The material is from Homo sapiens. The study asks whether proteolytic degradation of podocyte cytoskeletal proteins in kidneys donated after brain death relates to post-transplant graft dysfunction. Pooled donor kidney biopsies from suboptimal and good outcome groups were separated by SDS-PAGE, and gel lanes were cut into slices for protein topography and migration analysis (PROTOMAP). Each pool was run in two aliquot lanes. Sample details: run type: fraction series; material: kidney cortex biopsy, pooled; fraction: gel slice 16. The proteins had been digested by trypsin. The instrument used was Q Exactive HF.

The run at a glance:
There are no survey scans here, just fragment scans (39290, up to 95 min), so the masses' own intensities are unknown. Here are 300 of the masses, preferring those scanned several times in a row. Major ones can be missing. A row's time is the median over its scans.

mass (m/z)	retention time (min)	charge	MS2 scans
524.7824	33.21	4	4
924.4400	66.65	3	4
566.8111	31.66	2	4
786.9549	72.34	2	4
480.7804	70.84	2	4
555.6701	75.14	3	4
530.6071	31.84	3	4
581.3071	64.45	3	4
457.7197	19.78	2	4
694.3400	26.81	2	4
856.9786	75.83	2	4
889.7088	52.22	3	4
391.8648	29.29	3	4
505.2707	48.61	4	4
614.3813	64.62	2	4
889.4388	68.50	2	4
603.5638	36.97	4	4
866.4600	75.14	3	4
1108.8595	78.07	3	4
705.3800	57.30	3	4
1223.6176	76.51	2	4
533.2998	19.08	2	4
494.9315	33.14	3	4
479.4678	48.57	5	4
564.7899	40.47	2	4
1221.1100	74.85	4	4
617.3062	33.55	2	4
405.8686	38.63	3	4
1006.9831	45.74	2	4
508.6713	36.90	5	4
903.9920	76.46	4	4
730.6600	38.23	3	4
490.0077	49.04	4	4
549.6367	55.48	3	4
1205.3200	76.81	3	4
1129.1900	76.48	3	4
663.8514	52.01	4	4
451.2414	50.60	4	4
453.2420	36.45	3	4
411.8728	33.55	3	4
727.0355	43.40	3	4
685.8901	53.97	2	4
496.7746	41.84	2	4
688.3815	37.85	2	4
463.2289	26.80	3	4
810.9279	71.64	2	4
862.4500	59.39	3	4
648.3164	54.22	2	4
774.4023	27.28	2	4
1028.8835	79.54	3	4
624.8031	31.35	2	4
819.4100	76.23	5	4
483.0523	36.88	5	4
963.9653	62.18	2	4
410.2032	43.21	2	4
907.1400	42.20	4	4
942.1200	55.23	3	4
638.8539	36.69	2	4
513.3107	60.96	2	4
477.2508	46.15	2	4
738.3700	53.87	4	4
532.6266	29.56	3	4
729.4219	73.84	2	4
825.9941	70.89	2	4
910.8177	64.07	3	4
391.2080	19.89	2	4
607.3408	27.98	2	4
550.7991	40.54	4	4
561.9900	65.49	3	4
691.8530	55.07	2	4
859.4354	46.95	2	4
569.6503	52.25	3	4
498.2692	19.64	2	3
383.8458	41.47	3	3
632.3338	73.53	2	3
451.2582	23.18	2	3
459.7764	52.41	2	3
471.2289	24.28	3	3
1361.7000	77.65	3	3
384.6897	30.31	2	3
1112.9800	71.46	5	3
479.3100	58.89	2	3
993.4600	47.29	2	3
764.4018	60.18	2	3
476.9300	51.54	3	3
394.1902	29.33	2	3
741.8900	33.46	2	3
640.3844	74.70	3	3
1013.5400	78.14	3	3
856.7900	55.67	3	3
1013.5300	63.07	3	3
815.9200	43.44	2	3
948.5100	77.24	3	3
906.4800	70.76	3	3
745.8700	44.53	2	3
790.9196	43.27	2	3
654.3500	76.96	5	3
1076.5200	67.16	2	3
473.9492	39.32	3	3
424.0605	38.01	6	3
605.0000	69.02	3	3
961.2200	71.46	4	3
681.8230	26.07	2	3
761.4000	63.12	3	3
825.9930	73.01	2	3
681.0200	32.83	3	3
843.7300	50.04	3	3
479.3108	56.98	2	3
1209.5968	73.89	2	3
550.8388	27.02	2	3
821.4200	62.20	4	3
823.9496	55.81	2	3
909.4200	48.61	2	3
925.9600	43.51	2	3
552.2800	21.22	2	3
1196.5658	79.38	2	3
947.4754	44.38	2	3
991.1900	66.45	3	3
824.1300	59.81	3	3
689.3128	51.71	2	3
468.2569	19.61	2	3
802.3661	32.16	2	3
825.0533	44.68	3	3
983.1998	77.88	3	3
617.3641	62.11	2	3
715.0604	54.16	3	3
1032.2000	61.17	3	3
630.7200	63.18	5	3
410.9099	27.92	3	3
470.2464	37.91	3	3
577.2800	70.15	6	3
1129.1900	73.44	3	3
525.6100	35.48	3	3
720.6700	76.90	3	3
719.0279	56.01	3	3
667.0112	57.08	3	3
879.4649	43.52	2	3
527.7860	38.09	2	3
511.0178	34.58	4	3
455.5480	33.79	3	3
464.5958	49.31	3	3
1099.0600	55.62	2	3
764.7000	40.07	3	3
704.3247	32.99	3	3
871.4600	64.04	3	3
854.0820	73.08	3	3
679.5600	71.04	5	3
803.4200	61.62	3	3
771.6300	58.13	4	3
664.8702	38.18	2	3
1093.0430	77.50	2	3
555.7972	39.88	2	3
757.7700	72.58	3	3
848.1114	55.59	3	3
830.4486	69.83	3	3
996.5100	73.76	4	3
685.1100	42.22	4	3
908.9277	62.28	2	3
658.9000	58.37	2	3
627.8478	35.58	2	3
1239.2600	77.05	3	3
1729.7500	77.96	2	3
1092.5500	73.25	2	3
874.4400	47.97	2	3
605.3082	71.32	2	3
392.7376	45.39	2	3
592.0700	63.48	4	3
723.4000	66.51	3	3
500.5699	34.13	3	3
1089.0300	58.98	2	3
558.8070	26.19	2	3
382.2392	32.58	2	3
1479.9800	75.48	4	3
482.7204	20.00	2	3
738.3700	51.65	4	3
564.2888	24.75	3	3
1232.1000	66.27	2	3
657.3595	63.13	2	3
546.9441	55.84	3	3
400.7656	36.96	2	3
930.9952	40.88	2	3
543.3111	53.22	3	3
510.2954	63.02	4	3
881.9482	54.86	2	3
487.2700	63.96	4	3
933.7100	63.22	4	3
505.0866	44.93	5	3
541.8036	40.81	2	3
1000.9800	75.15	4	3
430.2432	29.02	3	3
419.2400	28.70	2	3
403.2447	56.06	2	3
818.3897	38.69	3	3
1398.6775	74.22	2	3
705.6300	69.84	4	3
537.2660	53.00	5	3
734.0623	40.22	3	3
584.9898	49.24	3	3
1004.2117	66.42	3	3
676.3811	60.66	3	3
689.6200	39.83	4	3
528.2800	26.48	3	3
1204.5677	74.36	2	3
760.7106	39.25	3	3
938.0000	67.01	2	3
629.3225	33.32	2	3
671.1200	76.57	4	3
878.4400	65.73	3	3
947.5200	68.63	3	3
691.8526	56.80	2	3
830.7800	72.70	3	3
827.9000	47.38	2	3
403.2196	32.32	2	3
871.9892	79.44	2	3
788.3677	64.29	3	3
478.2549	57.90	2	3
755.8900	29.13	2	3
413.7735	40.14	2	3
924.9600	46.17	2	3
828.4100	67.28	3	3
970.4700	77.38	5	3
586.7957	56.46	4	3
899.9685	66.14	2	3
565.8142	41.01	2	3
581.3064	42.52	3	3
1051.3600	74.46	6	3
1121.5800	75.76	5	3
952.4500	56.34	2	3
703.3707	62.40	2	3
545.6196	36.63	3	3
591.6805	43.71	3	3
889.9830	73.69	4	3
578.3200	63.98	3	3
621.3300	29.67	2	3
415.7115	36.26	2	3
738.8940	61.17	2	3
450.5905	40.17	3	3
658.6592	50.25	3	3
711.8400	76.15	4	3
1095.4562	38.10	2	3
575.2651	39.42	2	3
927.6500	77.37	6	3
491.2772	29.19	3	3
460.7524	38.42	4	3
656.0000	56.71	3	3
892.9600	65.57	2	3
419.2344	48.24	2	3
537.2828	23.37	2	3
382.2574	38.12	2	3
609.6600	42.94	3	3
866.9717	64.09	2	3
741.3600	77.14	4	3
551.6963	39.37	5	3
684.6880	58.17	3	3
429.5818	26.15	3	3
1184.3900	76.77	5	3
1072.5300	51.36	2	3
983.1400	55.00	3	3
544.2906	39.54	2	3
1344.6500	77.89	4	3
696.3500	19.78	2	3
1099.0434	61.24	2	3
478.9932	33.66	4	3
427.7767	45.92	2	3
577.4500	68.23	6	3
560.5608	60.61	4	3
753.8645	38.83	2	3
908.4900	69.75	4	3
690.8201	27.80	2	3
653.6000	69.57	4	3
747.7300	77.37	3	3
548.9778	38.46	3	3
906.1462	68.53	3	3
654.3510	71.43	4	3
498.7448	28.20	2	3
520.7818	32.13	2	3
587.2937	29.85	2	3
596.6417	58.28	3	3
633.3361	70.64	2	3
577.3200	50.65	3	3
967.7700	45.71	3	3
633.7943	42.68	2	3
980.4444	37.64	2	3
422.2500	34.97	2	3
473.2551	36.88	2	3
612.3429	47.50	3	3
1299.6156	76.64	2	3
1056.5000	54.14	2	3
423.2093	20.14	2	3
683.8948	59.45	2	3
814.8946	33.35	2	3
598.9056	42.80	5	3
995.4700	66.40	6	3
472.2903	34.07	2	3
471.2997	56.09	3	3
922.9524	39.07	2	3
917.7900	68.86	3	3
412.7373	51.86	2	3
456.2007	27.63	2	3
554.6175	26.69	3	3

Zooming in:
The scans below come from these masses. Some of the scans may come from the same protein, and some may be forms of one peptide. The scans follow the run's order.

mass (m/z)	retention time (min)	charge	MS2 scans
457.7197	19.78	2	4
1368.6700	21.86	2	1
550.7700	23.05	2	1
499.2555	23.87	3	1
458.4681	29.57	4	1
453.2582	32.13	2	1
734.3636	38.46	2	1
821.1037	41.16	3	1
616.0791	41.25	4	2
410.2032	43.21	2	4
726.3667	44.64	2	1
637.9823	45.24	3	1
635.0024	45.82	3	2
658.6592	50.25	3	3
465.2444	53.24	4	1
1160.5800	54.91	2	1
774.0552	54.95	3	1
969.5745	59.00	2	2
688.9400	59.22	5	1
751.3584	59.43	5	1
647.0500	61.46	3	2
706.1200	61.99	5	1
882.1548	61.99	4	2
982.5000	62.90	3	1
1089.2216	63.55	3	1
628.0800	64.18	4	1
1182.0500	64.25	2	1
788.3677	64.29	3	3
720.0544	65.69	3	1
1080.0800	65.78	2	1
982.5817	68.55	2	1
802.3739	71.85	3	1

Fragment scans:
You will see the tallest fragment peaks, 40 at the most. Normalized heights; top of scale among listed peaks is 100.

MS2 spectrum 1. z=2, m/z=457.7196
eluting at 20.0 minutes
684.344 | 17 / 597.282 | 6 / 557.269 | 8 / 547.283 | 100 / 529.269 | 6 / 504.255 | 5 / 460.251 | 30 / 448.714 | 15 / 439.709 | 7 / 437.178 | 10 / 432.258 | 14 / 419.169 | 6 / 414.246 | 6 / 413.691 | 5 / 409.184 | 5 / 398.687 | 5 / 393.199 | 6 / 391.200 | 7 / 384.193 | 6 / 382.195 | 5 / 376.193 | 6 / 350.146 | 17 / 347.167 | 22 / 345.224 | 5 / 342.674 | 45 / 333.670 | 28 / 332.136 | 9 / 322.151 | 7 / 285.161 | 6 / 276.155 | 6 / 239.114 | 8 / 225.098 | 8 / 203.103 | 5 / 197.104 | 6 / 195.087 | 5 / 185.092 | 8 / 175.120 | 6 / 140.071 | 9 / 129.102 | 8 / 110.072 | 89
Assigned peaks: y5 = 547.283; imm. H = 110.072; y6^2+ = 342.674; y4 = 460.251; y6-18^2+ = 333.670; y3 = 347.167; y6 = 684.344; b3-18 = 350.146; precursor-18^2+ = 448.714; b4-18 = 437.178; int(HS) = 225.098; int(TH) = 239.114; b7^2+ = 391.200; y7^2+ = 393.199; int(HS-28) = 197.104; int(SIGR) = 414.246; y5-18 = 529.269; y7-18^2+ = 384.193; a2 = 203.103; b7-18^2+ = 382.195
Candidate sequences: {"ETHSIGRD": 0.99}
Source protein: Ester hydrolase C11orf54 (C11orf54, Q9H0W9)

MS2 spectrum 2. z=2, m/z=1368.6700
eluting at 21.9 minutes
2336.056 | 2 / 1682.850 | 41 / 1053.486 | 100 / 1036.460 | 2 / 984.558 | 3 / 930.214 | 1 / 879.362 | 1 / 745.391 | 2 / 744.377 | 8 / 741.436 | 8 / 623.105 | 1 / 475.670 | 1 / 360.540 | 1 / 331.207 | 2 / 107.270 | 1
Assigned peaks: none
Candidate sequences: unidentified

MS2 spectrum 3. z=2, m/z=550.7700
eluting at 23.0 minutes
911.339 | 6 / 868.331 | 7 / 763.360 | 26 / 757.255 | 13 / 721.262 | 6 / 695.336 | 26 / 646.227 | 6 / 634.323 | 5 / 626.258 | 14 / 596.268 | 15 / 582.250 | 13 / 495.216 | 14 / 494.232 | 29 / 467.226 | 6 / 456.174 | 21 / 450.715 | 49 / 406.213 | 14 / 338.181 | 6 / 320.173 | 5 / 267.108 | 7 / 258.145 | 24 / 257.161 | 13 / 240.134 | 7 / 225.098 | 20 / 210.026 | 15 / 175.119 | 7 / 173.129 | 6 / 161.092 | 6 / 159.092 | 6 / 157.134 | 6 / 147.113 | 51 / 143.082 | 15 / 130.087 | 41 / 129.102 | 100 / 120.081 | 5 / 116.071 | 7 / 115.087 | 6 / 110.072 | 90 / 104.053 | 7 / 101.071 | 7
Assigned peaks: y1-18 = 129.102; imm. H = 110.072; y1 = 147.113; y7^2+ = 450.715; y1-17 = 130.087; y8^2+ = 494.232; y6 = 763.360; b6 = 695.336; y2-17 = 258.145; int(SH) = 225.098; b5 = 596.268; int(HEEV) = 495.216; y3 = 406.213; y2-18 = 257.161; int(HE) = 267.108; imm. M = 104.053; imm. Q = 101.071; a2 = 173.129; b4 = 467.226; b3 = 338.181; b3-18 = 320.173; y5 = 634.323
Candidate sequences: {"LSHEEVMQK": 0.90}
Source protein: Required for meiotic nuclear division protein 1 homolog (RMND1, Q9NWS8)

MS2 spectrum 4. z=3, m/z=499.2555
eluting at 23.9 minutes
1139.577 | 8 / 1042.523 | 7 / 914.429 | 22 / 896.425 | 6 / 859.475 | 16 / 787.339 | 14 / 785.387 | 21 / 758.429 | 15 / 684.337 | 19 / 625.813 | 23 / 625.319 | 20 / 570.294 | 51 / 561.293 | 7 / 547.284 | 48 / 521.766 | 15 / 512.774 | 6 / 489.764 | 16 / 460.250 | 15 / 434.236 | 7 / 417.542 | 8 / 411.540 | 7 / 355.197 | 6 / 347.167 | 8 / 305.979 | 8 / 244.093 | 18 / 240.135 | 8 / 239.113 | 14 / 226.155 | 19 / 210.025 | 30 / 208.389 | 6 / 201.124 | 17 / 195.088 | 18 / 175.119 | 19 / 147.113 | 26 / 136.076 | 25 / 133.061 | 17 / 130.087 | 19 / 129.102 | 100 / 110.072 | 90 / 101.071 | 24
Compared with scan 1, this peptide measures about 581.32 Da heavier. Recurring here: scan 1's y3, y4, y5 and y6.
Assigned peaks: imm. H = 110.072; y10^2+ = 570.294; y5 = 547.284; imm. Q = 101.071; y11-17^2+ = 625.813; y8 = 914.429; y7 = 785.387; y11-18^2+ = 625.319; int(PK) = 226.155; y6 = 684.337; int(DQ) = 244.093; a2 = 201.124; y9^2+ = 521.766; y4 = 460.250; int(TH) = 239.113; y10 = 1139.577; y3 = 347.167; y10-18^2+ = 561.293; y9 = 1042.523; int(PKE) = 355.197; y8-18 = 896.425
Candidate sequences: {"IDQPKETHSIGRD": 0.99}
Source protein: Ester hydrolase C11orf54 (C11orf54, Q9H0W9)

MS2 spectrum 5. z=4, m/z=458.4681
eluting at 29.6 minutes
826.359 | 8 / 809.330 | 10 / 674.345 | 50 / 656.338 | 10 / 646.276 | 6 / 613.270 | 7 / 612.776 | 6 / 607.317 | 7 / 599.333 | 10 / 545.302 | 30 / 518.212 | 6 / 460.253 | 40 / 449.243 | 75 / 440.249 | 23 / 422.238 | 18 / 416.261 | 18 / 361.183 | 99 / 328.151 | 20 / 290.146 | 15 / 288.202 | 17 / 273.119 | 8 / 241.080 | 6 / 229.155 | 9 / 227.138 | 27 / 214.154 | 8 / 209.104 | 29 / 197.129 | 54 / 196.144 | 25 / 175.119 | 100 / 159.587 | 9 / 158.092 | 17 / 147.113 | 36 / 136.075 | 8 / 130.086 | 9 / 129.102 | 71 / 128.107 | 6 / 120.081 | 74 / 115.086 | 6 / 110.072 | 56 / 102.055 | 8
Assigned peaks: y1 = 175.119; y3 = 361.183; imm. F = 120.081; imm. H = 110.072; y4 = 460.253; b2 = 209.104; b3-18 = 328.151; y1-17 = 158.092; y2 = 290.146; b7 = 809.330; imm. Y = 136.075; y2-17 = 273.119; y5 = 607.317; b6 = 646.276; b11^2+ = 612.776; b5 = 518.212
Candidate sequences: {"HAHGDQYKATDFVADR": 0.99}
Source protein: Isocitrate dehydrogenase [NADP], mitochondrial (IDH2, P48735)

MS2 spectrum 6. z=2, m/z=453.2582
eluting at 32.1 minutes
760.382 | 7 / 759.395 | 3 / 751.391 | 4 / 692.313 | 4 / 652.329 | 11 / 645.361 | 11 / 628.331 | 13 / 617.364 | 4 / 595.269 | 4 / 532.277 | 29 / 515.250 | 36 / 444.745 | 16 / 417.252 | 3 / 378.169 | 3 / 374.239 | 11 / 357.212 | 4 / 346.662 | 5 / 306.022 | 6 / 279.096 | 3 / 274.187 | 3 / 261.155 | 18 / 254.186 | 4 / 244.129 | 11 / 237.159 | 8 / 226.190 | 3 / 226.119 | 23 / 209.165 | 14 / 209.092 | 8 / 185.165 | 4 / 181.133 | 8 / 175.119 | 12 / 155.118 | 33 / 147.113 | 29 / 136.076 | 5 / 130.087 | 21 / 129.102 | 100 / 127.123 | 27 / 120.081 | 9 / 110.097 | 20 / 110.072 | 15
Assigned peaks: y1-18 = 129.102; b4-17 = 515.250; b1 = 155.118; y1 = 147.113; b4 = 532.277; a1 = 127.123; y1-17 = 130.087; y2 = 261.155; precursor-17^2+ = 444.745; b5-17 = 628.331; y5 = 652.329; y3 = 374.239; y2-17 = 244.129; b5 = 645.361; b2-17 = 237.159; imm. Y = 136.076; b2 = 254.186; a5 = 617.364; y6 = 751.391; y3-17 = 357.212; a2 = 226.190; b3 = 417.252; int(YD) = 279.096; int(VYD) = 378.169
Candidate sequences: {"[Delta:H(2)C(2)]-KVYDLNK": 0.90}
Source protein: Ester hydrolase C11orf54 (C11orf54, Q9H0W9)

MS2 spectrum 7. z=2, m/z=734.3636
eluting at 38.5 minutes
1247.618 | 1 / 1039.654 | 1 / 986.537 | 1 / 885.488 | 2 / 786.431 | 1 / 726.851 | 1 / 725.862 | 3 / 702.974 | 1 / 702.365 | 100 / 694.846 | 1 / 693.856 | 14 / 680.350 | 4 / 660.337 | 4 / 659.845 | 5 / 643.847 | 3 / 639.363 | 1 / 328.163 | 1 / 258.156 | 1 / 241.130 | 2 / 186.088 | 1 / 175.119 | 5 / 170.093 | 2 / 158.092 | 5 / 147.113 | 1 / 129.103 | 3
Assigned peaks: precursor-64^2+ = 702.365; y1 = 175.119; y1-17 = 158.092; precursor-17^2+ = 725.862; b8 = 885.488; b2-17 = 241.130; y11-64 = 1247.618; b7 = 786.431; b9 = 986.537; b2 = 258.156; b6 = 639.363
Candidate sequences: {"RTGPLNFVTC[Carbamidomethyl]M[Oxidation]R": 0.90}
Source protein: Ester hydrolase C11orf54 (C11orf54, Q9H0W9)

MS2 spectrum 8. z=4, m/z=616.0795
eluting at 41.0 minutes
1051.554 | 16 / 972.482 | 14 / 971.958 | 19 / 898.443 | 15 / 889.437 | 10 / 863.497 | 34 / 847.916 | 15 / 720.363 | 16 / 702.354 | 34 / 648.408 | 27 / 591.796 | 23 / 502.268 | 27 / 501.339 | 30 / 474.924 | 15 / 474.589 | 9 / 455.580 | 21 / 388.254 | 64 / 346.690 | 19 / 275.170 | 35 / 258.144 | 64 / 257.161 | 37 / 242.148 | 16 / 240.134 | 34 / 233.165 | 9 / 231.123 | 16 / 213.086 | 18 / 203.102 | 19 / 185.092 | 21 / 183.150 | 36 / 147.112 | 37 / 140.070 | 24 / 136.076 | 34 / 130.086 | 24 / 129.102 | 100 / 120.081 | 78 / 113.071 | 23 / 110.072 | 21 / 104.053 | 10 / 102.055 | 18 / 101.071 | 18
Assigned peaks: y1-18 = 129.102; imm. F = 120.081; y3 = 388.254; y2-17 = 258.144; y1 = 147.112; y2-18 = 257.161; y2 = 275.170; imm. Y = 136.076; y8 = 863.497; y4 = 501.339; y5 = 648.408; y1-17 = 130.086; b10-18^2+ = 591.796; imm. H = 110.072; a2 = 203.102; b2-18 = 213.086; a1 = 102.055; imm. Q = 101.071; int(IQ) = 242.148; b6-18 = 720.363; y10 = 1051.554; b16-18^2+ = 847.916; b17-18^2+ = 898.443; imm. M = 104.053
Candidate sequences: {"ETLEKHYGNKPIGMGGTFIIQK": 0.90}
Source protein: Ester hydrolase C11orf54 (C11orf54, Q9H0W9)

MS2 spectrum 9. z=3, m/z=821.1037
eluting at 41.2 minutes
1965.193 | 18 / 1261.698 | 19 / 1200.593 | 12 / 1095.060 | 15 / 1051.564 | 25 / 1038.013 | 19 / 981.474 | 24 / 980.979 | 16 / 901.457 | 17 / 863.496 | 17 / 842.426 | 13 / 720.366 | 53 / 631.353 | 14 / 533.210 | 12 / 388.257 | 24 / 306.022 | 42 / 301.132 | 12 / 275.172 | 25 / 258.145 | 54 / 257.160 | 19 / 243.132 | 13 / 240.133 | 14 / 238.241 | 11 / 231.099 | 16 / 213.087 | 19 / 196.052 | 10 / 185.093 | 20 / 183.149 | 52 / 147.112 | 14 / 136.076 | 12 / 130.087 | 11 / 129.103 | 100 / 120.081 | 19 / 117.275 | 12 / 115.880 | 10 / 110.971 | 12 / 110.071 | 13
The same neutral mass as scan 8, at another charge and at about the same time. The peaks in common include scan 8's y1, y2, y3, y8 and y10.
Assigned peaks: y1-18 = 129.103; y2-17 = 258.145; b6-18 = 720.366; y2 = 275.172; y10 = 1051.564; b18^2+ 13C = 981.474; y3 = 388.257; y12 = 1261.698; b2-18 = 213.087; y2-18 = 257.160; imm. F = 120.081; y8 = 863.496; b7 = 901.457; b18^2+ = 980.979; b2 = 231.099; y1 = 147.112; y12^2+ = 631.353; imm. H = 110.071; int(LE) = 243.132; b10 = 1200.593; int(HY) = 301.132; imm. Y = 136.076; y1-17 = 130.087
Candidate sequences: {"ETLEKHYGNKPIGMGGTFIIQK": 0.90}
Source protein: Ester hydrolase C11orf54 (C11orf54, Q9H0W9)

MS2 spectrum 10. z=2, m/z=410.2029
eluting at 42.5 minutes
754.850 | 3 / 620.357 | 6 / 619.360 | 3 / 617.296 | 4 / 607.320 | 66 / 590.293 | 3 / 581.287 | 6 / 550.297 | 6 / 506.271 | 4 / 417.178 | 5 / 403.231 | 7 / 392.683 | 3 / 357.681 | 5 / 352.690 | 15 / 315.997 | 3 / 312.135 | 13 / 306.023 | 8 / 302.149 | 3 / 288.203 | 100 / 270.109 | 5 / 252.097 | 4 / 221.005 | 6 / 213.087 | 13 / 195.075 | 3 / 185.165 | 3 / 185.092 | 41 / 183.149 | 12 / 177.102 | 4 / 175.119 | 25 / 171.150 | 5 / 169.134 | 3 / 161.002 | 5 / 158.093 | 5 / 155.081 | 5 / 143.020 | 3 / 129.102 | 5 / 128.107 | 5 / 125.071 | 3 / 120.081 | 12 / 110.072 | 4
Assigned peaks: y2 = 288.203; y5 = 607.320; a2 = 185.092; y1 = 175.119; y6^2+ = 352.690; b2 = 213.087; imm. F = 120.081; y3 = 403.231; y4 = 550.297; b4 = 417.178; int(PG) = 155.081; y1-17 = 158.093; b3 = 270.109; b3-18 = 252.097; y5-17 = 590.293; b2-18 = 195.075; int(PGF) = 302.149
Candidate sequences: {"DPGFDLR": 0.99}
Source protein: Ester hydrolase C11orf54 (C11orf54, Q9H0W9)

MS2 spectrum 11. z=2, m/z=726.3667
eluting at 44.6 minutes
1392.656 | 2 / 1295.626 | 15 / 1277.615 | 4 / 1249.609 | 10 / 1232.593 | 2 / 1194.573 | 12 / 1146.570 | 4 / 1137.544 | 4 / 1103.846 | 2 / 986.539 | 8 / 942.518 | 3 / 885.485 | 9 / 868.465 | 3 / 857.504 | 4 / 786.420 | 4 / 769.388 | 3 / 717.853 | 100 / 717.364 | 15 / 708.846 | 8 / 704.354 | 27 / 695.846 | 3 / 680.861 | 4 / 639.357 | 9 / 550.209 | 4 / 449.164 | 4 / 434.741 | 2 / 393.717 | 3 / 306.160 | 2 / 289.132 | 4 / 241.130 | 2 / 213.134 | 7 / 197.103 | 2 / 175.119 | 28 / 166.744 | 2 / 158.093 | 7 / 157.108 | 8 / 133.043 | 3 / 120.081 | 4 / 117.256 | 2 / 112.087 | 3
Relative to scan 7, the neutral mass is about 15.99 Da lighter. The peaks in common include that scan's b6, b7, b8, b9 and y1.
Assigned peaks: precursor-17^2+ = 717.853; y1 = 175.119; precursor-18^2+ = 717.364; y11 = 1295.626; y10 = 1194.573; a11 = 1249.609; b6 = 639.357; b8 = 885.485; y1-18 = 157.108; b9 = 986.539; y1-17 = 158.093; b10 = 1146.570; y9 = 1137.544; a8 = 857.504; y2-17 = 289.132; y4-17 = 550.209; imm. F = 120.081; b7 = 786.420; b11 = 1277.615; y3-17 = 449.164; b8-17 = 868.465; imm. R-17 = 112.087; imm. C(cam) = 133.043; b7-17 = 769.388; b7^2+ = 393.717; y2 = 306.160; b2-17 = 241.130; b8-17^2+ = 434.741
Candidate sequences: {"RTGPLNFVTC[Carbamidomethyl]MR": 0.99}
Source protein: Ester hydrolase C11orf54 (C11orf54, Q9H0W9)

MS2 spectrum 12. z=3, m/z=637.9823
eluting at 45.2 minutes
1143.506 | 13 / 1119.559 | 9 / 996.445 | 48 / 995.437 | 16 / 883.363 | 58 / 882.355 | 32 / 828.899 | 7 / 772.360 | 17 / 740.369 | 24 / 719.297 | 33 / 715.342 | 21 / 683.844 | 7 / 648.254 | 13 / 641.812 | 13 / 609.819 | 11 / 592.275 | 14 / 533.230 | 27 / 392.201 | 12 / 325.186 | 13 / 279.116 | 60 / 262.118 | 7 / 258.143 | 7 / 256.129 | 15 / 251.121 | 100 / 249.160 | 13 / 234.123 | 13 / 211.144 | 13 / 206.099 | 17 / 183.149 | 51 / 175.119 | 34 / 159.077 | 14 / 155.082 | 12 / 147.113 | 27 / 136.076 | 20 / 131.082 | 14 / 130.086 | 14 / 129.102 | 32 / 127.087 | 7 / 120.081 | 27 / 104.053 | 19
Assigned peaks: y1-18 = 129.102; y1 = 147.113; imm. F = 120.081; y12-64^2+ = 740.369; y11^2+ = 715.342; imm. M = 104.053; y12^2+ = 772.360; b3 = 256.129; y9^2+ = 592.275; y1-17 = 130.086; b2 = 159.077; a2 = 131.082; int(PLN) = 325.186; y10^2+ = 641.812; y13^2+ = 828.899; y2-18 = 258.143
Candidate sequences: {"TGPLNFVTC[Carbamidomethyl]M[Oxidation]RETLEK": 0.90}
Source protein: Ester hydrolase C11orf54 (C11orf54, Q9H0W9)

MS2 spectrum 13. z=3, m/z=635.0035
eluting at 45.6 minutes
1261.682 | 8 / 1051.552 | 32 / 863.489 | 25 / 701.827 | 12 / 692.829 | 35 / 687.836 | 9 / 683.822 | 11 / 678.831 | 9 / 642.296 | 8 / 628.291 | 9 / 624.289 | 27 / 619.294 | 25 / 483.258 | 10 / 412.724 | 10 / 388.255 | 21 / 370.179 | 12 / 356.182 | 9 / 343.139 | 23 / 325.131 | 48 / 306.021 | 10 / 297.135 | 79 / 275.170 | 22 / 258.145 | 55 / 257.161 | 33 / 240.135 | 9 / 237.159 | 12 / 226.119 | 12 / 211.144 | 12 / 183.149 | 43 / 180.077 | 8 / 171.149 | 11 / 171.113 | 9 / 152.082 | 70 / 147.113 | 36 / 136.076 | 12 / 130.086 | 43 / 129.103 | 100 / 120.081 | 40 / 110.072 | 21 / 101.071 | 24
Against scan 8, this peptide measures about 558.30 Da lighter. Recurring here: scan 8's y1, y2, y3, y8 and y10.
Assigned peaks: y1-18 = 129.103; a1 = 152.082; y2-17 = 258.145; b2-18 = 325.131; int(PI-28) = 183.149; y1-17 = 130.086; imm. F = 120.081; y1 = 147.113; b13-18^2+ = 692.829; y2-18 = 257.161; y10 = 1051.552; b5-18 = 624.289; y8 = 863.489; b12-18^2+ = 619.294; imm. Q = 101.071; b2 = 343.139; y2 = 275.170; imm. H = 110.072; y3 = 388.255; b6^2+ = 370.179; int(PI) = 211.144; imm. Y = 136.076; b13^2+ = 701.827; int(IG) = 171.113; b12^2+ = 628.291; y12 = 1261.682; b1 = 180.077; b5 = 642.296
Candidate sequences: {"[Acetyl]-HYGNKPIGMGGTFIIQK": 0.90}
Source protein: Ester hydrolase C11orf54 (C11orf54, Q9H0W9)

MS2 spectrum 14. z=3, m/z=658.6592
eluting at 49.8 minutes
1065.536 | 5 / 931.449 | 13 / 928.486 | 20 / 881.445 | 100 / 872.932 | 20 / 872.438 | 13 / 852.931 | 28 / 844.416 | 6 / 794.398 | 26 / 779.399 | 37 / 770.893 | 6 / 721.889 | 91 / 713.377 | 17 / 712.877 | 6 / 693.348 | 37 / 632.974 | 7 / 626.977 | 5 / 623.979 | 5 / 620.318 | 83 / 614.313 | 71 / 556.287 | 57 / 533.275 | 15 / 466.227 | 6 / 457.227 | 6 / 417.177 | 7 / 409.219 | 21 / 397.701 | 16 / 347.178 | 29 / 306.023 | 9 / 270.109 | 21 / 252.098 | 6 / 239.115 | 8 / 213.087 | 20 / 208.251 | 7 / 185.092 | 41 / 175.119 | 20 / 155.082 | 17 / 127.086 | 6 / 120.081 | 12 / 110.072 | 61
Compared with scan 10, this peptide measures about 1154.56 Da heavier. Recurring here: that scan's b2, b3, b4 and y1.
Assigned peaks: y14^2+ = 881.445; y11^2+ = 721.889; y15^3+ = 620.318; imm. H = 110.072; y4 = 556.287; a2 = 185.092; y5 = 693.348; y12^2+ = 779.399; y5^2+ = 347.178; y13^2+ = 852.931; y6 = 794.398; y3 = 409.219; b3 = 270.109; y14-17^2+ = 872.932; b2 = 213.087; y1 = 175.119; int(PG) = 155.082; y11-17^2+ = 713.377; y6^2+ = 397.701; y14-18^2+ = 872.438; y7 = 931.449; imm. F = 120.081; int(HT) = 239.115; b4 = 417.177; y11-18^2+ = 712.877; y13-17^2+ = 844.416; int(PG-28) = 127.086; y12-17^2+ = 770.893; y7^2+ = 466.227; y7-18^2+ = 457.227; b3-18 = 252.098
Candidate sequences: {"DPGFDLRLEHTHFFSR": 0.99}
Source protein: Ester hydrolase C11orf54 (C11orf54, Q9H0W9)

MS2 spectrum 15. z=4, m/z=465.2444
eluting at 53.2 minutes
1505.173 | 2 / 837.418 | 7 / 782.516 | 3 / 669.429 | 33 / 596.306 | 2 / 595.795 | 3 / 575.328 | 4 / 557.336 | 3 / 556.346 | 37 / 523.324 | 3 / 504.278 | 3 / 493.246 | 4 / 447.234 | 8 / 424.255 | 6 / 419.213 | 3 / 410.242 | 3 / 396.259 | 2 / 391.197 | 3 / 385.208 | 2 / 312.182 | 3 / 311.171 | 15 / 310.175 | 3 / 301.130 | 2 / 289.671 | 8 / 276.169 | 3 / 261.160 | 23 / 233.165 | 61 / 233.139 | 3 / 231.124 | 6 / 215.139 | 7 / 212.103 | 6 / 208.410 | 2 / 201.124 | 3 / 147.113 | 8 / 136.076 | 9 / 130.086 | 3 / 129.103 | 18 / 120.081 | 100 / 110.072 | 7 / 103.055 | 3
Assigned peaks: imm. F = 120.081; y1-18 = 129.103; imm. Y = 136.076; y3 = 447.234; y1 = 147.113; y6 = 837.418; imm. H = 110.072; y4 = 575.328; y6^2+ = 419.213; b2 = 276.169; b3 = 391.197; y2 = 310.175; y1-17 = 130.086; b4 = 504.278; y9-17^2+ = 595.795
Candidate sequences: {"FKDIFQEIFDKHYK": 0.99}
Source protein: Isocitrate dehydrogenase [NADP], mitochondrial (IDH2, P48735)

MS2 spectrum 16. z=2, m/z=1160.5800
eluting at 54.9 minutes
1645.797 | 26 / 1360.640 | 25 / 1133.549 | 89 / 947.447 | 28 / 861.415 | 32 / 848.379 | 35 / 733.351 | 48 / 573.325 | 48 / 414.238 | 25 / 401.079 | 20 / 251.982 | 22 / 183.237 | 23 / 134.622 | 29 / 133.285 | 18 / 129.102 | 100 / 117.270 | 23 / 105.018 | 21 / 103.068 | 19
Assigned peaks: y1-18 = 129.102; y10 = 1133.549; y5 = 573.325; y6 = 733.351; y7 = 848.379; b8 = 861.415; y8 = 947.447; y15 = 1645.797; b4 = 414.238
Candidate sequences: {"GLKDNFADVQVSVVDC[Carbamidomethyl]PDLTK": 0.90}
Source protein: Ester hydrolase C11orf54 (C11orf54, Q9H0W9)

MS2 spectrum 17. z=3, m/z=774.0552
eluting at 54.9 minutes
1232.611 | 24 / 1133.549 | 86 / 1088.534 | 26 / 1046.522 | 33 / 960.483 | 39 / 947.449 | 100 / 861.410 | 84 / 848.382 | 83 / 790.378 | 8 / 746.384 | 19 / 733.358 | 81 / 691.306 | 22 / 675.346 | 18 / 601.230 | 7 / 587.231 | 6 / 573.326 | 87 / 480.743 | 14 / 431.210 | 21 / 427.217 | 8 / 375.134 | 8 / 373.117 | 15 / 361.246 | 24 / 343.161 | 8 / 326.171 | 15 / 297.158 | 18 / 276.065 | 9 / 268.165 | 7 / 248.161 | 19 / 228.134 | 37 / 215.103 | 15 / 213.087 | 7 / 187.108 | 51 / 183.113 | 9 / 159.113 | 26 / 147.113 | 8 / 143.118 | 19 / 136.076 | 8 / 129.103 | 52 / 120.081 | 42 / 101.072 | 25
Same neutral mass as scan 16, in a different charge state and at about the same time. Recurring here: that scan's b8, y5, y6, y7, y8 and y10.
Assigned peaks: y8 = 947.449; y5 = 573.326; y10 = 1133.549; b8 = 861.410; y7 = 848.382; y6 = 733.358; y1-18 = 129.103; int(VS) = 187.108; imm. F = 120.081; b9 = 960.483; int(VQ) = 228.134; y9 = 1046.522; int(VS-28) = 159.113; b10 = 1088.534; imm. Q = 101.072; y3 = 361.246; y11 = 1232.611; b8^2+ = 431.210; b7 = 746.384; y2 = 248.161; a2 = 143.118; b6 = 675.346; int(PDL) = 326.171; int(DV) = 215.103; int(DC[Carbamidomethyl]P) = 373.117; b9^2+ = 480.743; int(DC[Carbamidomethyl]) = 276.065; int(PDLT) = 427.217; y1 = 147.113; int(DVQ) = 343.161; int(VDC[Carbamidomethyl]) = 375.134; int(PD) = 213.087
Candidate sequences: {"GLKDNFADVQVSVVDC[Carbamidomethyl]PDLTK": 0.99}
Source protein: Ester hydrolase C11orf54 (C11orf54, Q9H0W9)

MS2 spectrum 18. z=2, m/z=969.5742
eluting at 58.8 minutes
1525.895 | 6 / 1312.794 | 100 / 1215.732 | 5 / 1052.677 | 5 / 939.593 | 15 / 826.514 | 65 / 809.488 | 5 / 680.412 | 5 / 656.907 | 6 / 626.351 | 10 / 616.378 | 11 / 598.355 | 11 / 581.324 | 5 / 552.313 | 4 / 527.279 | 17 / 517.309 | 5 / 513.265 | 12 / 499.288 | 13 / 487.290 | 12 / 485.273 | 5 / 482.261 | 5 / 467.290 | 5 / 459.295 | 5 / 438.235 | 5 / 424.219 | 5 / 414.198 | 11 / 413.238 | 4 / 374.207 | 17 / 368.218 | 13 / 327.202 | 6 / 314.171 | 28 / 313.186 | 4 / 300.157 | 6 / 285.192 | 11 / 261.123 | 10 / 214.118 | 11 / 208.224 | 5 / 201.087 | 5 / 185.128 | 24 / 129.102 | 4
Assigned peaks: y11 = 1312.794; y7 = 826.514; b3 = 314.171; b2 = 185.128; b6 = 527.279; int(PYL) = 374.207; y8 = 939.593; a6 = 499.288; int(PYLL) = 487.290; int(VN) = 214.118; a7 = 598.355; y5 = 616.378; b7 = 626.351; int(PY) = 261.123; int(LVN) = 327.202; y11^2+ = 656.907; int(AEV) = 300.157; y14 = 1525.895; y4 = 517.309; y7-17 = 809.488; y9 = 1052.677; int(PLVNQK) = 680.412; int(AE) = 201.087; y10 = 1215.732; int(PLVNQ) = 552.313; int(VGGV) = 313.186; y1-18 = 129.102; b4 = 413.238
Candidate sequences: {"IAEVGGVPYLLPLVNQKK": 0.99}
Source protein: Ester hydrolase C11orf54 (C11orf54, Q9H0W9)

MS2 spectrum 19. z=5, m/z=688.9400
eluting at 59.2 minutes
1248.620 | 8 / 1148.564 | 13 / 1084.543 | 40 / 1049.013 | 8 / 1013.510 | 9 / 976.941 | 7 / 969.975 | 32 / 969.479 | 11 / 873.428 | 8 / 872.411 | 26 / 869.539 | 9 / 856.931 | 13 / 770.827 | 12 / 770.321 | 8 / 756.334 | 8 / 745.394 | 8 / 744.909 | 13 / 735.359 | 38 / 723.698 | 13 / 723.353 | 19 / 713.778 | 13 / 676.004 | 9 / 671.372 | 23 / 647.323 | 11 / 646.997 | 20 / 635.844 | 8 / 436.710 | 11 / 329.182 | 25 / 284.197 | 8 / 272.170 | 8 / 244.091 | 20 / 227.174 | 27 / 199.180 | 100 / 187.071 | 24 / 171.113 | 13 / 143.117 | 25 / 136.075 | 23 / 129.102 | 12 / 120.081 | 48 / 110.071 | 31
Assigned peaks: imm. F = 120.081; imm. H = 110.071; y13^2+ = 671.372; imm. Y = 136.075; y14^2+ = 744.909; b11^2+ = 713.778; b12^2+ 13C = 770.827; y1-18 = 129.102; y8 = 869.539; y12^2+ = 635.844; b12^2+ = 770.321
Candidate sequences: {"YSEKC[Carbamidomethyl]HDFQC[Carbamidomethyl]ALLAN[Deamidated]LFASEGQPGKVIEVK as its M+1 isotope": 0.35, "YSEKC[Carbamidomethyl]HDFQC[Carbamidomethyl]ALLANLFASEGQPGKVIEVK as its M+2 isotope": 0.25}
Either deamidation, or the instrument picked a heavier isotope.
Source protein: Ester hydrolase C11orf54 (C11orf54, Q9H0W9), if the peptide is right

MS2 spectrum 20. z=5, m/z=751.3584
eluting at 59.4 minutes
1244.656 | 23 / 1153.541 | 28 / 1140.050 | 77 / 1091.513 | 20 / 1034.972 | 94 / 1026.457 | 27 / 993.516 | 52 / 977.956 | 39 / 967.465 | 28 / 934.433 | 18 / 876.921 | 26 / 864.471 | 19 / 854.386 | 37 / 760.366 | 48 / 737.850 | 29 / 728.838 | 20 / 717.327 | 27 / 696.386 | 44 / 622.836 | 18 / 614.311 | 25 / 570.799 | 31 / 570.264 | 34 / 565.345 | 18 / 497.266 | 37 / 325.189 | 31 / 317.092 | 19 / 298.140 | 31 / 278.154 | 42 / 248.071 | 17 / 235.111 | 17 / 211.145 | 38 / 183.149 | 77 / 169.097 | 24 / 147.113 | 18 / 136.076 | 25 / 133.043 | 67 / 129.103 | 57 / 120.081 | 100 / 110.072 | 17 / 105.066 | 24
Assigned peaks: imm. F = 120.081; y16^2+ = 1034.972; y18^2+ = 1140.050; imm. C(cam) = 133.043; y1-18 = 129.103; b9 = 993.516; y18^3+ = 760.366; b6 = 696.386; y2 = 278.154; y15^2+ = 977.956; b2-17 = 211.145; y6 = 854.386; b9^2+ = 497.266; y4 = 570.264; int(PAE) = 298.140; int(PLN) = 325.189; b10^2+ = 570.799; b13^2+ = 737.850; y8 = 1153.541; y7 = 967.465; y16-17^2+ = 1026.457; y5 = 717.327; y13^2+ = 876.921; b11^2+ = 614.311; imm. Y = 136.076; int(PA) = 169.097; y17^2+ = 1091.513; b13-18^2+ = 728.838; b8 = 864.471; y1 = 147.113; y14^2+ = 934.433; b5 = 565.345; int(SC[Carbamidomethyl]) = 248.071; imm. H = 110.072
Candidate sequences: {"VKSHIMPAEFSSC[Carbamidomethyl]PLNSDEEVNKWLHFYEMK": 0.99}
Source protein: Ester hydrolase C11orf54 (C11orf54, Q9H0W9)

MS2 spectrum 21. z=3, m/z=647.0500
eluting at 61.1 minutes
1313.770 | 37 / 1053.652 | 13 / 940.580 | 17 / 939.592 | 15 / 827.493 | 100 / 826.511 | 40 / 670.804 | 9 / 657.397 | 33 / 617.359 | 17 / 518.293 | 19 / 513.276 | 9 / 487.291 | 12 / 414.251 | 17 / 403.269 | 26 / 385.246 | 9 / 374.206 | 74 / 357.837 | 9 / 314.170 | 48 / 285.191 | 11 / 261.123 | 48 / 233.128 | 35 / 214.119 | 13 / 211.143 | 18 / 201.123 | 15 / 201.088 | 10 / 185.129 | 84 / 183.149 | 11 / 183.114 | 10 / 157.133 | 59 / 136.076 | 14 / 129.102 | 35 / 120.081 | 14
Compared with scan 18, this peptide measures about 0.99 Da heavier. The peaks in common include scan 18's b2 and b3. Shifted by that mass: that scan's y4 to 518.293, y5 to 617.359, y7 to 827.493, y8 to 940.580, y9 to 1053.652.
Assigned peaks: y7 = 827.493; b2 = 185.129; int(PYL) = 374.206; a2 = 157.133; b3 = 314.170; int(PY) = 261.123; y11 = 1313.770; int(PY-28) = 233.128; y1-18 = 129.102; y11^2+ = 657.397; y3 = 403.269; y4 = 518.293; int(LP) = 211.143; y7^2+ = 414.251; y5 = 617.359; y8 = 940.580; imm. Y = 136.076; int(VGG) = 214.119; y9 = 1053.652; int(PYLL) = 487.291; int(LP-28) = 183.149; int(AE) = 201.088
Candidate sequences: {"IAEVGGVPYLLPLVN[Deamidated]QKK": 0.95}
Source protein: Ester hydrolase C11orf54 (C11orf54, Q9H0W9)

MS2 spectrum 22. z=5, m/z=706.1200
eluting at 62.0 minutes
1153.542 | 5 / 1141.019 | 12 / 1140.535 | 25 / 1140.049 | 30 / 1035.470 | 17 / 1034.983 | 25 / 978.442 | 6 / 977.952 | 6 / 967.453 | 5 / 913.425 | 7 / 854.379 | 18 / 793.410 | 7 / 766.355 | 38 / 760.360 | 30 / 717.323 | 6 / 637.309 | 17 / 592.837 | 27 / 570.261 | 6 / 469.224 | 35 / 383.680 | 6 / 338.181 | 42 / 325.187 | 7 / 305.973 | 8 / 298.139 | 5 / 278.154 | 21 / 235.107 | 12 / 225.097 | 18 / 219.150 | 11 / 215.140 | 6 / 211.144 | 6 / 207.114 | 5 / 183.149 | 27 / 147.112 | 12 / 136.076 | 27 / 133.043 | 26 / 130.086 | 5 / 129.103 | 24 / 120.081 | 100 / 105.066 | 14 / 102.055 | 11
Assigned peaks: imm. F = 120.081; b3 = 338.181; b7 = 766.355; b4 = 469.224; int(PL-28) = 183.149; imm. Y = 136.076; imm. C(cam) = 133.043; y18^2+ = 1140.535; y1-18 = 129.103; y2 = 278.154; y6 = 854.379; b2 = 225.097; b6 = 637.309; y16^2+ = 1035.470; y1 = 147.112; int(FS) = 235.107; imm. E = 102.055; b8 = 913.425; int(PL) = 211.144; y5 = 717.323; y4 = 570.261; y15^2+ = 977.952; b7^2+ = 383.680; y1-17 = 130.086; int(PAE) = 298.139; y7 = 967.453; int(FS-28) = 207.114; y8 = 1153.542
Candidate sequences: {"SHIMPAEFSSC[Carbamidomethyl]PLN[Deamidated]SDEEVNKWLHFYEMK": 0.50, "SHIMPAEFSSC[Carbamidomethyl]PLNSDEEVN[Deamidated]KWLHFYEMK": 0.35, "SHIMPAEFSSC[Carbamidomethyl]PLNSDEEVNKWLHFYEMK as its M+1 isotope": 0.05}
Either deamidation, or the instrument picked a heavier isotope.
Source protein: Ester hydrolase C11orf54 (C11orf54, Q9H0W9)

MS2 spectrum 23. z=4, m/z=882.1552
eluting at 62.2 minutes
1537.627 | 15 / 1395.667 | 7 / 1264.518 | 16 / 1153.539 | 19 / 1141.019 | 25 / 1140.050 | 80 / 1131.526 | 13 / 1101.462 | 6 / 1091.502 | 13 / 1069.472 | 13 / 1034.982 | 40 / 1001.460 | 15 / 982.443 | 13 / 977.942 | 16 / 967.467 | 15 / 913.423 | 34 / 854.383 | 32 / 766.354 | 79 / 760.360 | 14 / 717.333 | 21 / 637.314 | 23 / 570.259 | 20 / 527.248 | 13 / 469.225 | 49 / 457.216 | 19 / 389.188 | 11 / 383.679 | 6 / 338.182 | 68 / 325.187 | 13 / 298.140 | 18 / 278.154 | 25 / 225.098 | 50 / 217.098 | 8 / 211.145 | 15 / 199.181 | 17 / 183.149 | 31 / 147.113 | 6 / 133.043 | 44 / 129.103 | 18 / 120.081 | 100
Compared with scan 20, the neutral mass is about 227.16 Da lighter. Shared peaks include that scan's y6, y7, y8, y15^2+, y16^2+, y17^2+, y18^2+ and y18^3+. Moved by the same mass, divided by the ion's charge: that scan's b5 to 338.182 (b3 here), b6 to 469.225 (b4 here), b8 to 637.314 (b6 here), b9 to 766.354 (b7 here), b9^2+ to 383.679 (b7^2+ here).
Assigned peaks: imm. F = 120.081; y18^2+ = 1140.050; b7 = 766.354; b3 = 338.182; b2 = 225.098; b4 = 469.225; imm. C(cam) = 133.043; y16^2+ = 1034.982; b8 = 913.423; y6 = 854.383; int(PL-28) = 183.149; y2 = 278.154; b6 = 637.314; y5 = 717.333; y4 = 570.259; y8 = 1153.539; b8^2+ = 457.216; y1-18 = 129.103; int(PAE) = 298.140; y15^2+ = 977.942; int(PL) = 211.145; y7 = 967.467; y18^3+ = 760.360; y18-17^2+ = 1131.526; int(PLN) = 325.187; y17^2+ = 1091.502; int(PLNSD) = 527.248; b10-18 = 1069.472; b9-18 = 982.443; y3-18 = 389.188; y10 = 1395.667; y1 = 147.113; b7^2+ = 383.679
Candidate sequences: {"SHIMPAEFSSC[Carbamidomethyl]PLNSDEEVNKWLHFYEMK": 0.99}
Source protein: Ester hydrolase C11orf54 (C11orf54, Q9H0W9)

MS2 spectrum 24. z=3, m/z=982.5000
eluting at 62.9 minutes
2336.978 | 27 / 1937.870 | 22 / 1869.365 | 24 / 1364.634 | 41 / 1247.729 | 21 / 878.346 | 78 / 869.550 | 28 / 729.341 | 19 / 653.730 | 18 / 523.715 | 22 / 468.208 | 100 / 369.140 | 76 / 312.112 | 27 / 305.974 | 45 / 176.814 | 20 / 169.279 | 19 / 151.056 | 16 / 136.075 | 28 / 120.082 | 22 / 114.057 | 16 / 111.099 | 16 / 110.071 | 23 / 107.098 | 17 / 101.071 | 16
Assigned peaks: y8 = 869.550; b2 = 312.112; imm. H = 110.071; imm. F = 120.082; b8^2+ = 523.715; b12^2+ = 729.341; imm. Q = 101.071
Candidate sequences: {"C[Propionamide]HDFQC[Carbamidomethyl]ALLANLFASEGQPGKVIEVK": 0.40}
Source protein: Ester hydrolase C11orf54 (C11orf54, Q9H0W9), if the peptide is right

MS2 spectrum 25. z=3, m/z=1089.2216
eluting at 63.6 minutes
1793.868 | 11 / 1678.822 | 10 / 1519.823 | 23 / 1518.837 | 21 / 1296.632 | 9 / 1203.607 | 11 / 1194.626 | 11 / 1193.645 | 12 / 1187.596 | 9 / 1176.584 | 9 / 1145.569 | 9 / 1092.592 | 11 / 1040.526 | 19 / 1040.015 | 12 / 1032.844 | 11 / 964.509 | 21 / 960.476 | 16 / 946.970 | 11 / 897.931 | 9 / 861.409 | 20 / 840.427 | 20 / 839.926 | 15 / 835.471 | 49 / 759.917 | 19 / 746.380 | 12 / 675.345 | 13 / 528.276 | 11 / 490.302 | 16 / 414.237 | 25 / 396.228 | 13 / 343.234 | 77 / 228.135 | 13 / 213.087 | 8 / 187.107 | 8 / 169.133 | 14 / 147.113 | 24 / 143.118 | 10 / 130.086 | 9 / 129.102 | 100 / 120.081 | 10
Against scan 16, the neutral mass is about 945.50 Da heavier. Recurring here: that scan's b4 and b8. Moved by the same mass: that scan's y5 to 1518.837 (y13 here), y6 to 1678.822 (y14 here), y7 to 1793.868 (y15 here).
Assigned peaks: y1-18 = 129.102; y3 = 343.234; y7 = 835.471; b4 = 414.237; y1 = 147.113; y13 = 1518.837; y8 = 964.509; y14^2+ 13C = 840.427; b8 = 861.409; y13^2+ = 759.917; b9 = 960.476; y4 = 490.302; y14^2+ = 839.926; b6 = 675.345; int(VQ) = 228.135; b4-18 = 396.228; y10 = 1193.645; b7 = 746.380; y18^2+ = 1040.015; y9 = 1092.592; y21-17^2+ = 1194.626; b5 = 528.276; y15 = 1793.868; y16^2+ = 946.970; a2 = 143.118; imm. F = 120.081; y14 = 1678.822; y1-17 = 130.086; b11 = 1187.596; int(PD) = 213.087; int(VS) = 187.107
Candidate sequences: {"GLKDNFADVQVSVVDC[Carbamidomethyl]PDLTKEPFTFPVK": 0.99}
Source protein: Ester hydrolase C11orf54 (C11orf54, Q9H0W9)

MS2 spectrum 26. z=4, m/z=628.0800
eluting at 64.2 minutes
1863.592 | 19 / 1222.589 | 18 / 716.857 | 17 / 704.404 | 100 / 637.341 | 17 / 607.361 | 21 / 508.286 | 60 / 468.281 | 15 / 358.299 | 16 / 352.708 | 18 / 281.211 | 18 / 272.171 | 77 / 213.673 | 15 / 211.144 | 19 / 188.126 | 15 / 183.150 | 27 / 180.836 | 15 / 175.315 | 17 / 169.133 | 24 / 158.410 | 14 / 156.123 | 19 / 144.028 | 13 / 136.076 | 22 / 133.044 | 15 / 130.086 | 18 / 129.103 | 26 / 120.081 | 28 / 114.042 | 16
Assigned peaks: y6 = 704.404; a2 = 272.171; y4 = 508.286; imm. F = 120.081; int(PL-28) = 183.150; imm. Y = 136.076; y5 = 607.361; int(PL) = 211.144; b9 = 1222.589; y6^2+ = 352.708; b11^2+ = 716.857; imm. C(cam) = 133.044
Candidate sequences: {"WLHFYEM[Oxidation]KAPLVC[Carbamidomethyl]LPVFVSR as its M+1 isotope": 0.75, "W[Oxidation]LHFYEMKAPLVC[Carbamidomethyl]LPVFVSR as its M+1 isotope": 0.15}
Same sequence; the site is what is uncertain.
Source protein: Ester hydrolase C11orf54 (C11orf54, Q9H0W9)

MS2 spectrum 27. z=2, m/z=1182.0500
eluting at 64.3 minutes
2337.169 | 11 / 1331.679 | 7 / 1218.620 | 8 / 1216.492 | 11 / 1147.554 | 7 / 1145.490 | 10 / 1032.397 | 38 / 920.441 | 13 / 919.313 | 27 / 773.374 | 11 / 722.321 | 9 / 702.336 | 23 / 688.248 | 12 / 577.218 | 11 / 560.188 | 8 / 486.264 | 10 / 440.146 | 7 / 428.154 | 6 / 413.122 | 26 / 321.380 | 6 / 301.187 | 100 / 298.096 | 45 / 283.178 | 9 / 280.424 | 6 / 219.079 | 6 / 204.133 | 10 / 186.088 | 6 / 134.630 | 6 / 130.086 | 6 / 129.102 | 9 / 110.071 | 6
Assigned peaks: y3 = 301.187; b2 = 298.096; b8 = 1032.397; b7 = 919.313; b3 = 413.122; y7 = 702.336; y9 = 920.441; b5 = 688.248; y8 = 773.374; y2 = 204.133; b9 = 1145.490; y5 = 486.264; b12^2+ = 722.321; y1-18 = 129.102; b4 = 560.188; y13 = 1331.679; y11 = 1147.554; imm. H = 110.071; y1-17 = 130.086; int(AN) = 186.088
Candidate sequences: {"C[Carbamidomethyl]HDFQC[Carbamidomethyl]ALLANLFASEGQPGK": 0.99}
Source protein: Ester hydrolase C11orf54 (C11orf54, Q9H0W9)

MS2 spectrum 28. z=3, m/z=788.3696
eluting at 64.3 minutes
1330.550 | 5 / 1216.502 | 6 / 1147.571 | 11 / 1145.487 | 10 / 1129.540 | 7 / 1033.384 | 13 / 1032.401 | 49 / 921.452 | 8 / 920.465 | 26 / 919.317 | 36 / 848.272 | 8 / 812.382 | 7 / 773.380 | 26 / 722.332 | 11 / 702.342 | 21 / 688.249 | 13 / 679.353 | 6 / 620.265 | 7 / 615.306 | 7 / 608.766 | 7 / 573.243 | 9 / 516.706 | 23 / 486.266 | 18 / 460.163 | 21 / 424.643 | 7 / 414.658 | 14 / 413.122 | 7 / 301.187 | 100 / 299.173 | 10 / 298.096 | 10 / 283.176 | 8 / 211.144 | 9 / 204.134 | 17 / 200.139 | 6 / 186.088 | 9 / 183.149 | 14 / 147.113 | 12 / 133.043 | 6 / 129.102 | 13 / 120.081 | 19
Same neutral mass as scan 27, in a different charge state and at about the same time. Shared peaks include that scan's b9, b12^2+, y2, y3, y5, y7, y8 and y11.
Assigned peaks: y3 = 301.187; b8 = 1032.401; b7 = 919.317; y8 = 773.380; b8^2+ = 516.706; b7^2+ = 460.163; y7 = 702.342; imm. F = 120.081; y5 = 486.266; y2 = 204.134; y1-18 = 129.102; b5 = 688.249; y1 = 147.113; b12^2+ = 722.332; y11 = 1147.571; int(LAN) = 299.173; b2 = 298.096; b9 = 1145.487; int(AN) = 186.088; b9^2+ = 573.243; b6 = 848.272; y3-18 = 283.176; b3 = 413.122; y6 = 615.306; b10^2+ = 608.766; b6^2+ = 424.643; a1 = 133.043; b11 = 1330.550
Candidate sequences: {"C[Carbamidomethyl]HDFQC[Carbamidomethyl]ALLANLFASEGQPGK": 0.99}
Source protein: Ester hydrolase C11orf54 (C11orf54, Q9H0W9)

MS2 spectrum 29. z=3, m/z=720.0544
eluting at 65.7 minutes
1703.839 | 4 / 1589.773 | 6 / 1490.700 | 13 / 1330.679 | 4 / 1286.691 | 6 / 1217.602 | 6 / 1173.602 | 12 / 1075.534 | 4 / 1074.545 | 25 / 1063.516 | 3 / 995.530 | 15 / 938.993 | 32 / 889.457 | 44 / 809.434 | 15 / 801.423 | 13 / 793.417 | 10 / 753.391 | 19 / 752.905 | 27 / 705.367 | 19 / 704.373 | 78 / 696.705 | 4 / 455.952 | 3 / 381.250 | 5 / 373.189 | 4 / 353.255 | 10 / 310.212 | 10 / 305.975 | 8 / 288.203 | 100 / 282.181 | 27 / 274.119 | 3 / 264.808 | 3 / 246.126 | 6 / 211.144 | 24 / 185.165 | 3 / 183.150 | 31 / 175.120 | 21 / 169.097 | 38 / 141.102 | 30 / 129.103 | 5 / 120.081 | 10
Assigned peaks: y2 = 288.203; y6 = 704.373; y15^2+ = 889.457; b2 = 169.097; y16^2+ = 938.993; int(PL-28) = 183.150; a2 = 141.102; y13^2+ = 752.905; b3 = 282.181; int(PL) = 211.144; y1 = 175.120; y17^2+ = 995.530; y14^2+ = 809.434; imm. F = 120.081; a4 = 353.255; int(PLV) = 310.212; b4 = 381.250; int(LVC[Carbamidomethyl]) = 373.189
Candidate sequences: {"APLVC[Carbamidomethyl]LPVFVSRDPGFDLR": 0.90}
Source protein: Ester hydrolase C11orf54 (C11orf54, Q9H0W9)

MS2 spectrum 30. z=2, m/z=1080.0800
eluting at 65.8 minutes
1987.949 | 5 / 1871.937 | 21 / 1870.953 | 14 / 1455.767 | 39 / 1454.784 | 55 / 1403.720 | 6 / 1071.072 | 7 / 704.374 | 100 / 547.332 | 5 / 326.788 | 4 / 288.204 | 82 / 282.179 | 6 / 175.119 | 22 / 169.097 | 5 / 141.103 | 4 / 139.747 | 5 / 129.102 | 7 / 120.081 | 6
Assigned peaks: y6 = 704.374; y2 = 288.204; b13 = 1454.784; y1 = 175.119; b17 = 1870.953; precursor-17^2+ = 1071.072; imm. F = 120.081; b3 = 282.179; b2 = 169.097; a2 = 141.103
Candidate sequences: {"APLVC[Carbamidomethyl]LPVFVSRDPGFDLR as its M+1 isotope": 0.90}
Source protein: Ester hydrolase C11orf54 (C11orf54, Q9H0W9)

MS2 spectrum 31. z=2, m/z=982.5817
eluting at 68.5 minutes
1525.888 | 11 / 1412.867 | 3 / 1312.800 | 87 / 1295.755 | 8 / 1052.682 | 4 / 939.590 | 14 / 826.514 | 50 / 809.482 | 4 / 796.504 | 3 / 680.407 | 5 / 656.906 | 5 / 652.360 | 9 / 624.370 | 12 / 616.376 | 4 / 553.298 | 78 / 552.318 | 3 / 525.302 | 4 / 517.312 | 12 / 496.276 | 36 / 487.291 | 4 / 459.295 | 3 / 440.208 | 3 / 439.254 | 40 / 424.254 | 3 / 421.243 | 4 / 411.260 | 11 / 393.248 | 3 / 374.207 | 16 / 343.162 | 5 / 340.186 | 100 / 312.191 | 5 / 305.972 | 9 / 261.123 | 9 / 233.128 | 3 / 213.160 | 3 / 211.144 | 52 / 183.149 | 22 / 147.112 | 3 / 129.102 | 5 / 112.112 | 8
Compared with scan 18, this peptide measures about 26.01 Da heavier. Recurring here: scan 18's y4, y5, y7, y8, y9, y11 and y11^2+. Moved by the same mass: that scan's b2 to 211.144, b3 to 340.186, b4 to 439.254, b6 to 553.298, b7 to 652.360.
Assigned peaks: b3 = 340.186; y11 = 1312.800; b6 = 553.298; b2 = 211.144; y7 = 826.514; b4 = 439.254; b5 = 496.276; a2 = 183.149; int(PYL) = 374.207; y8 = 939.590; y4 = 517.312; a7 = 624.370; a4 = 411.260; int(PY) = 261.123; b7 = 652.360; a1 = 112.112; y11^2+ = 656.906; int(EVGG) = 343.162; int(PLVNQK) = 680.407; a3 = 312.191; y1-18 = 129.102; y9 = 1052.682; int(PYLL) = 487.291; y5 = 616.376; y7-17 = 809.482; a6 = 525.302; b4-18 = 421.243; int(PY-28) = 233.128; int(LV) = 213.160; y1 = 147.112; int(PLVN) = 424.254
Candidate sequences: {"[Delta:H(2)C(2)]-IAEVGGVPYLLPLVNQKK": 0.90}
Source protein: Ester hydrolase C11orf54 (C11orf54, Q9H0W9)

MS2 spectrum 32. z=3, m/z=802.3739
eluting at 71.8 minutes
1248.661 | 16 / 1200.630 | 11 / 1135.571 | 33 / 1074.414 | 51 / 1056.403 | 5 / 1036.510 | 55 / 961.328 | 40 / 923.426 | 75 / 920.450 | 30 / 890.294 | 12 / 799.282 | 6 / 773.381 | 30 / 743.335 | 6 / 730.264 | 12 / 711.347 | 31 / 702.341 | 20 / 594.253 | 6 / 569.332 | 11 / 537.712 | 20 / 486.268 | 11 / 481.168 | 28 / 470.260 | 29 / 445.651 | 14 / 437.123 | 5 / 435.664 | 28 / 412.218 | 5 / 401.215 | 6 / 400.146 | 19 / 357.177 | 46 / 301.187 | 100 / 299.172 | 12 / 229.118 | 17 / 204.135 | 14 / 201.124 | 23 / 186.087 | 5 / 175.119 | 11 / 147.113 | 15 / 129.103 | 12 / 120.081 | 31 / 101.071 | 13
Relative to scan 28, the neutral mass is about 42.01 Da heavier. Shared peaks include that scan's y1, y2, y3, y5, y7 and y8. Shifted by that mass, divided by the ion's charge: scan 28's b5 to 730.264, b6 to 890.294, b6^2+ to 445.651, b7 to 961.328, b7^2+ to 481.168.
Assigned peaks: y3 = 301.187; b8 = 1074.414; b7 = 961.328; imm. F = 120.081; y8 = 773.381; y9 = 920.450; b7^2+ = 481.168; b8^2+ = 537.712; y7 = 702.341; y1 = 147.113; b6^2+ = 445.651; y2 = 204.135; imm. Q = 101.071; y1-18 = 129.103; b5 = 730.264; int(LAN) = 299.172; b6 = 890.294; y5 = 486.268; b12^2+ = 743.335; b9^2+ = 594.253; b8-18 = 1056.403; y4-17 = 412.218; b3-18 = 437.123; int(AN) = 186.087
Candidate sequences: {"[Acetyl]-C[Carbamidomethyl]HDFQC[Carbamidomethyl]ALLANLFASEGQPGK": 0.75}
Source protein: Ester hydrolase C11orf54 (C11orf54, Q9H0W9), if the peptide is right

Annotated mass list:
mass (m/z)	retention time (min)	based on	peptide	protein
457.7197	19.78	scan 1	ETHSIGRD	C11orf54
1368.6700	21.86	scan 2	unassigned	-
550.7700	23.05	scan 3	LSHEEVMQK	RMND1
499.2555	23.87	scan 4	IDQPKETHSIGRD	C11orf54
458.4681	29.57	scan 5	HAHGDQYKATDFVADR	IDH2
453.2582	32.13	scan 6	[Delta:H(2)C(2)]-KVYDLNK	C11orf54
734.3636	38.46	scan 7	RTGPLNFVTC[Carbamidomethyl]M[Oxidation]R	C11orf54
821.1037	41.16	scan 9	ETLEKHYGNKPIGMGGTFIIQK	C11orf54
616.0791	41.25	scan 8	ETLEKHYGNKPIGMGGTFIIQK	C11orf54
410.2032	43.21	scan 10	DPGFDLR	C11orf54
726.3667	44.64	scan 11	RTGPLNFVTC[Carbamidomethyl]MR	C11orf54
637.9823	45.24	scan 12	TGPLNFVTC[Carbamidomethyl]M[Oxidation]RETLEK	C11orf54
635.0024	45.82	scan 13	[Acetyl]-HYGNKPIGMGGTFIIQK	C11orf54
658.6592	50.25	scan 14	DPGFDLRLEHTHFFSR	C11orf54
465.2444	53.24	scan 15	FKDIFQEIFDKHYK	IDH2
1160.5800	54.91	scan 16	GLKDNFADVQVSVVDC[Carbamidomethyl]PDLTK	C11orf54
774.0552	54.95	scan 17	GLKDNFADVQVSVVDC[Carbamidomethyl]PDLTK	C11orf54
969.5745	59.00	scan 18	IAEVGGVPYLLPLVNQKK	C11orf54
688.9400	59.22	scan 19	YSEKC[Carbamidomethyl]HDFQC[Carbamidomethyl]ALLAN[Deamidated]LFASEGQPGKVIEVK as its M+1 isotope (only a guess)	C11orf54, if the peptide is right
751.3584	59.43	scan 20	VKSHIMPAEFSSC[Carbamidomethyl]PLNSDEEVNKWLHFYEMK	C11orf54
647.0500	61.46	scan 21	IAEVGGVPYLLPLVN[Deamidated]QKK	C11orf54
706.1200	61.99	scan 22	SHIMPAEFSSC[Carbamidomethyl]PLN[Deamidated]SDEEVNKWLHFYEMK (uncertain)	C11orf54
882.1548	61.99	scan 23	SHIMPAEFSSC[Carbamidomethyl]PLNSDEEVNKWLHFYEMK	C11orf54
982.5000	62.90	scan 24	C[Propionamide]HDFQC[Carbamidomethyl]ALLANLFASEGQPGKVIEVK (only a guess)	C11orf54, if the peptide is right
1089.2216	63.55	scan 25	GLKDNFADVQVSVVDC[Carbamidomethyl]PDLTKEPFTFPVK	C11orf54
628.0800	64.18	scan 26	WLHFYEM[Oxidation]KAPLVC[Carbamidomethyl]LPVFVSR as its M+1 isotope (site uncertain)	C11orf54
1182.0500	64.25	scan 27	C[Carbamidomethyl]HDFQC[Carbamidomethyl]ALLANLFASEGQPGK	C11orf54
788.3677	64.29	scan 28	C[Carbamidomethyl]HDFQC[Carbamidomethyl]ALLANLFASEGQPGK	C11orf54
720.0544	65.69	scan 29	APLVC[Carbamidomethyl]LPVFVSRDPGFDLR	C11orf54
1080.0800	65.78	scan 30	APLVC[Carbamidomethyl]LPVFVSRDPGFDLR as its M+1 isotope	C11orf54
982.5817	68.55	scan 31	[Delta:H(2)C(2)]-IAEVGGVPYLLPLVNQKK	C11orf54
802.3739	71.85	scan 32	[Acetyl]-C[Carbamidomethyl]HDFQC[Carbamidomethyl]ALLANLFASEGQPGK (uncertain)	C11orf54, if the peptide is right

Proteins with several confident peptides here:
- Scans 1, 4, 6, 7, 8, 9, 10, 11, 12, 13, 14, 16, 17, 18, 20, 21, 22, 23, 25, 26, 27, 28, 29, 30 and 31: 17 peptides of Ester hydrolase C11orf54 (C11orf54, Q9H0W9). These scans cover residues 23-51, 59-82, 149-169, 178-211, 214-272 and 303-315 of its 315 residues. Scans 19, 24 and 32 may belong here too.
- Scans 5 and 15: 2 peptides of Isocitrate dehydrogenase [NADP], mitochondrial (IDH2, P48735). These scans cover residues 173-188 and 262-275 of its 452 residues.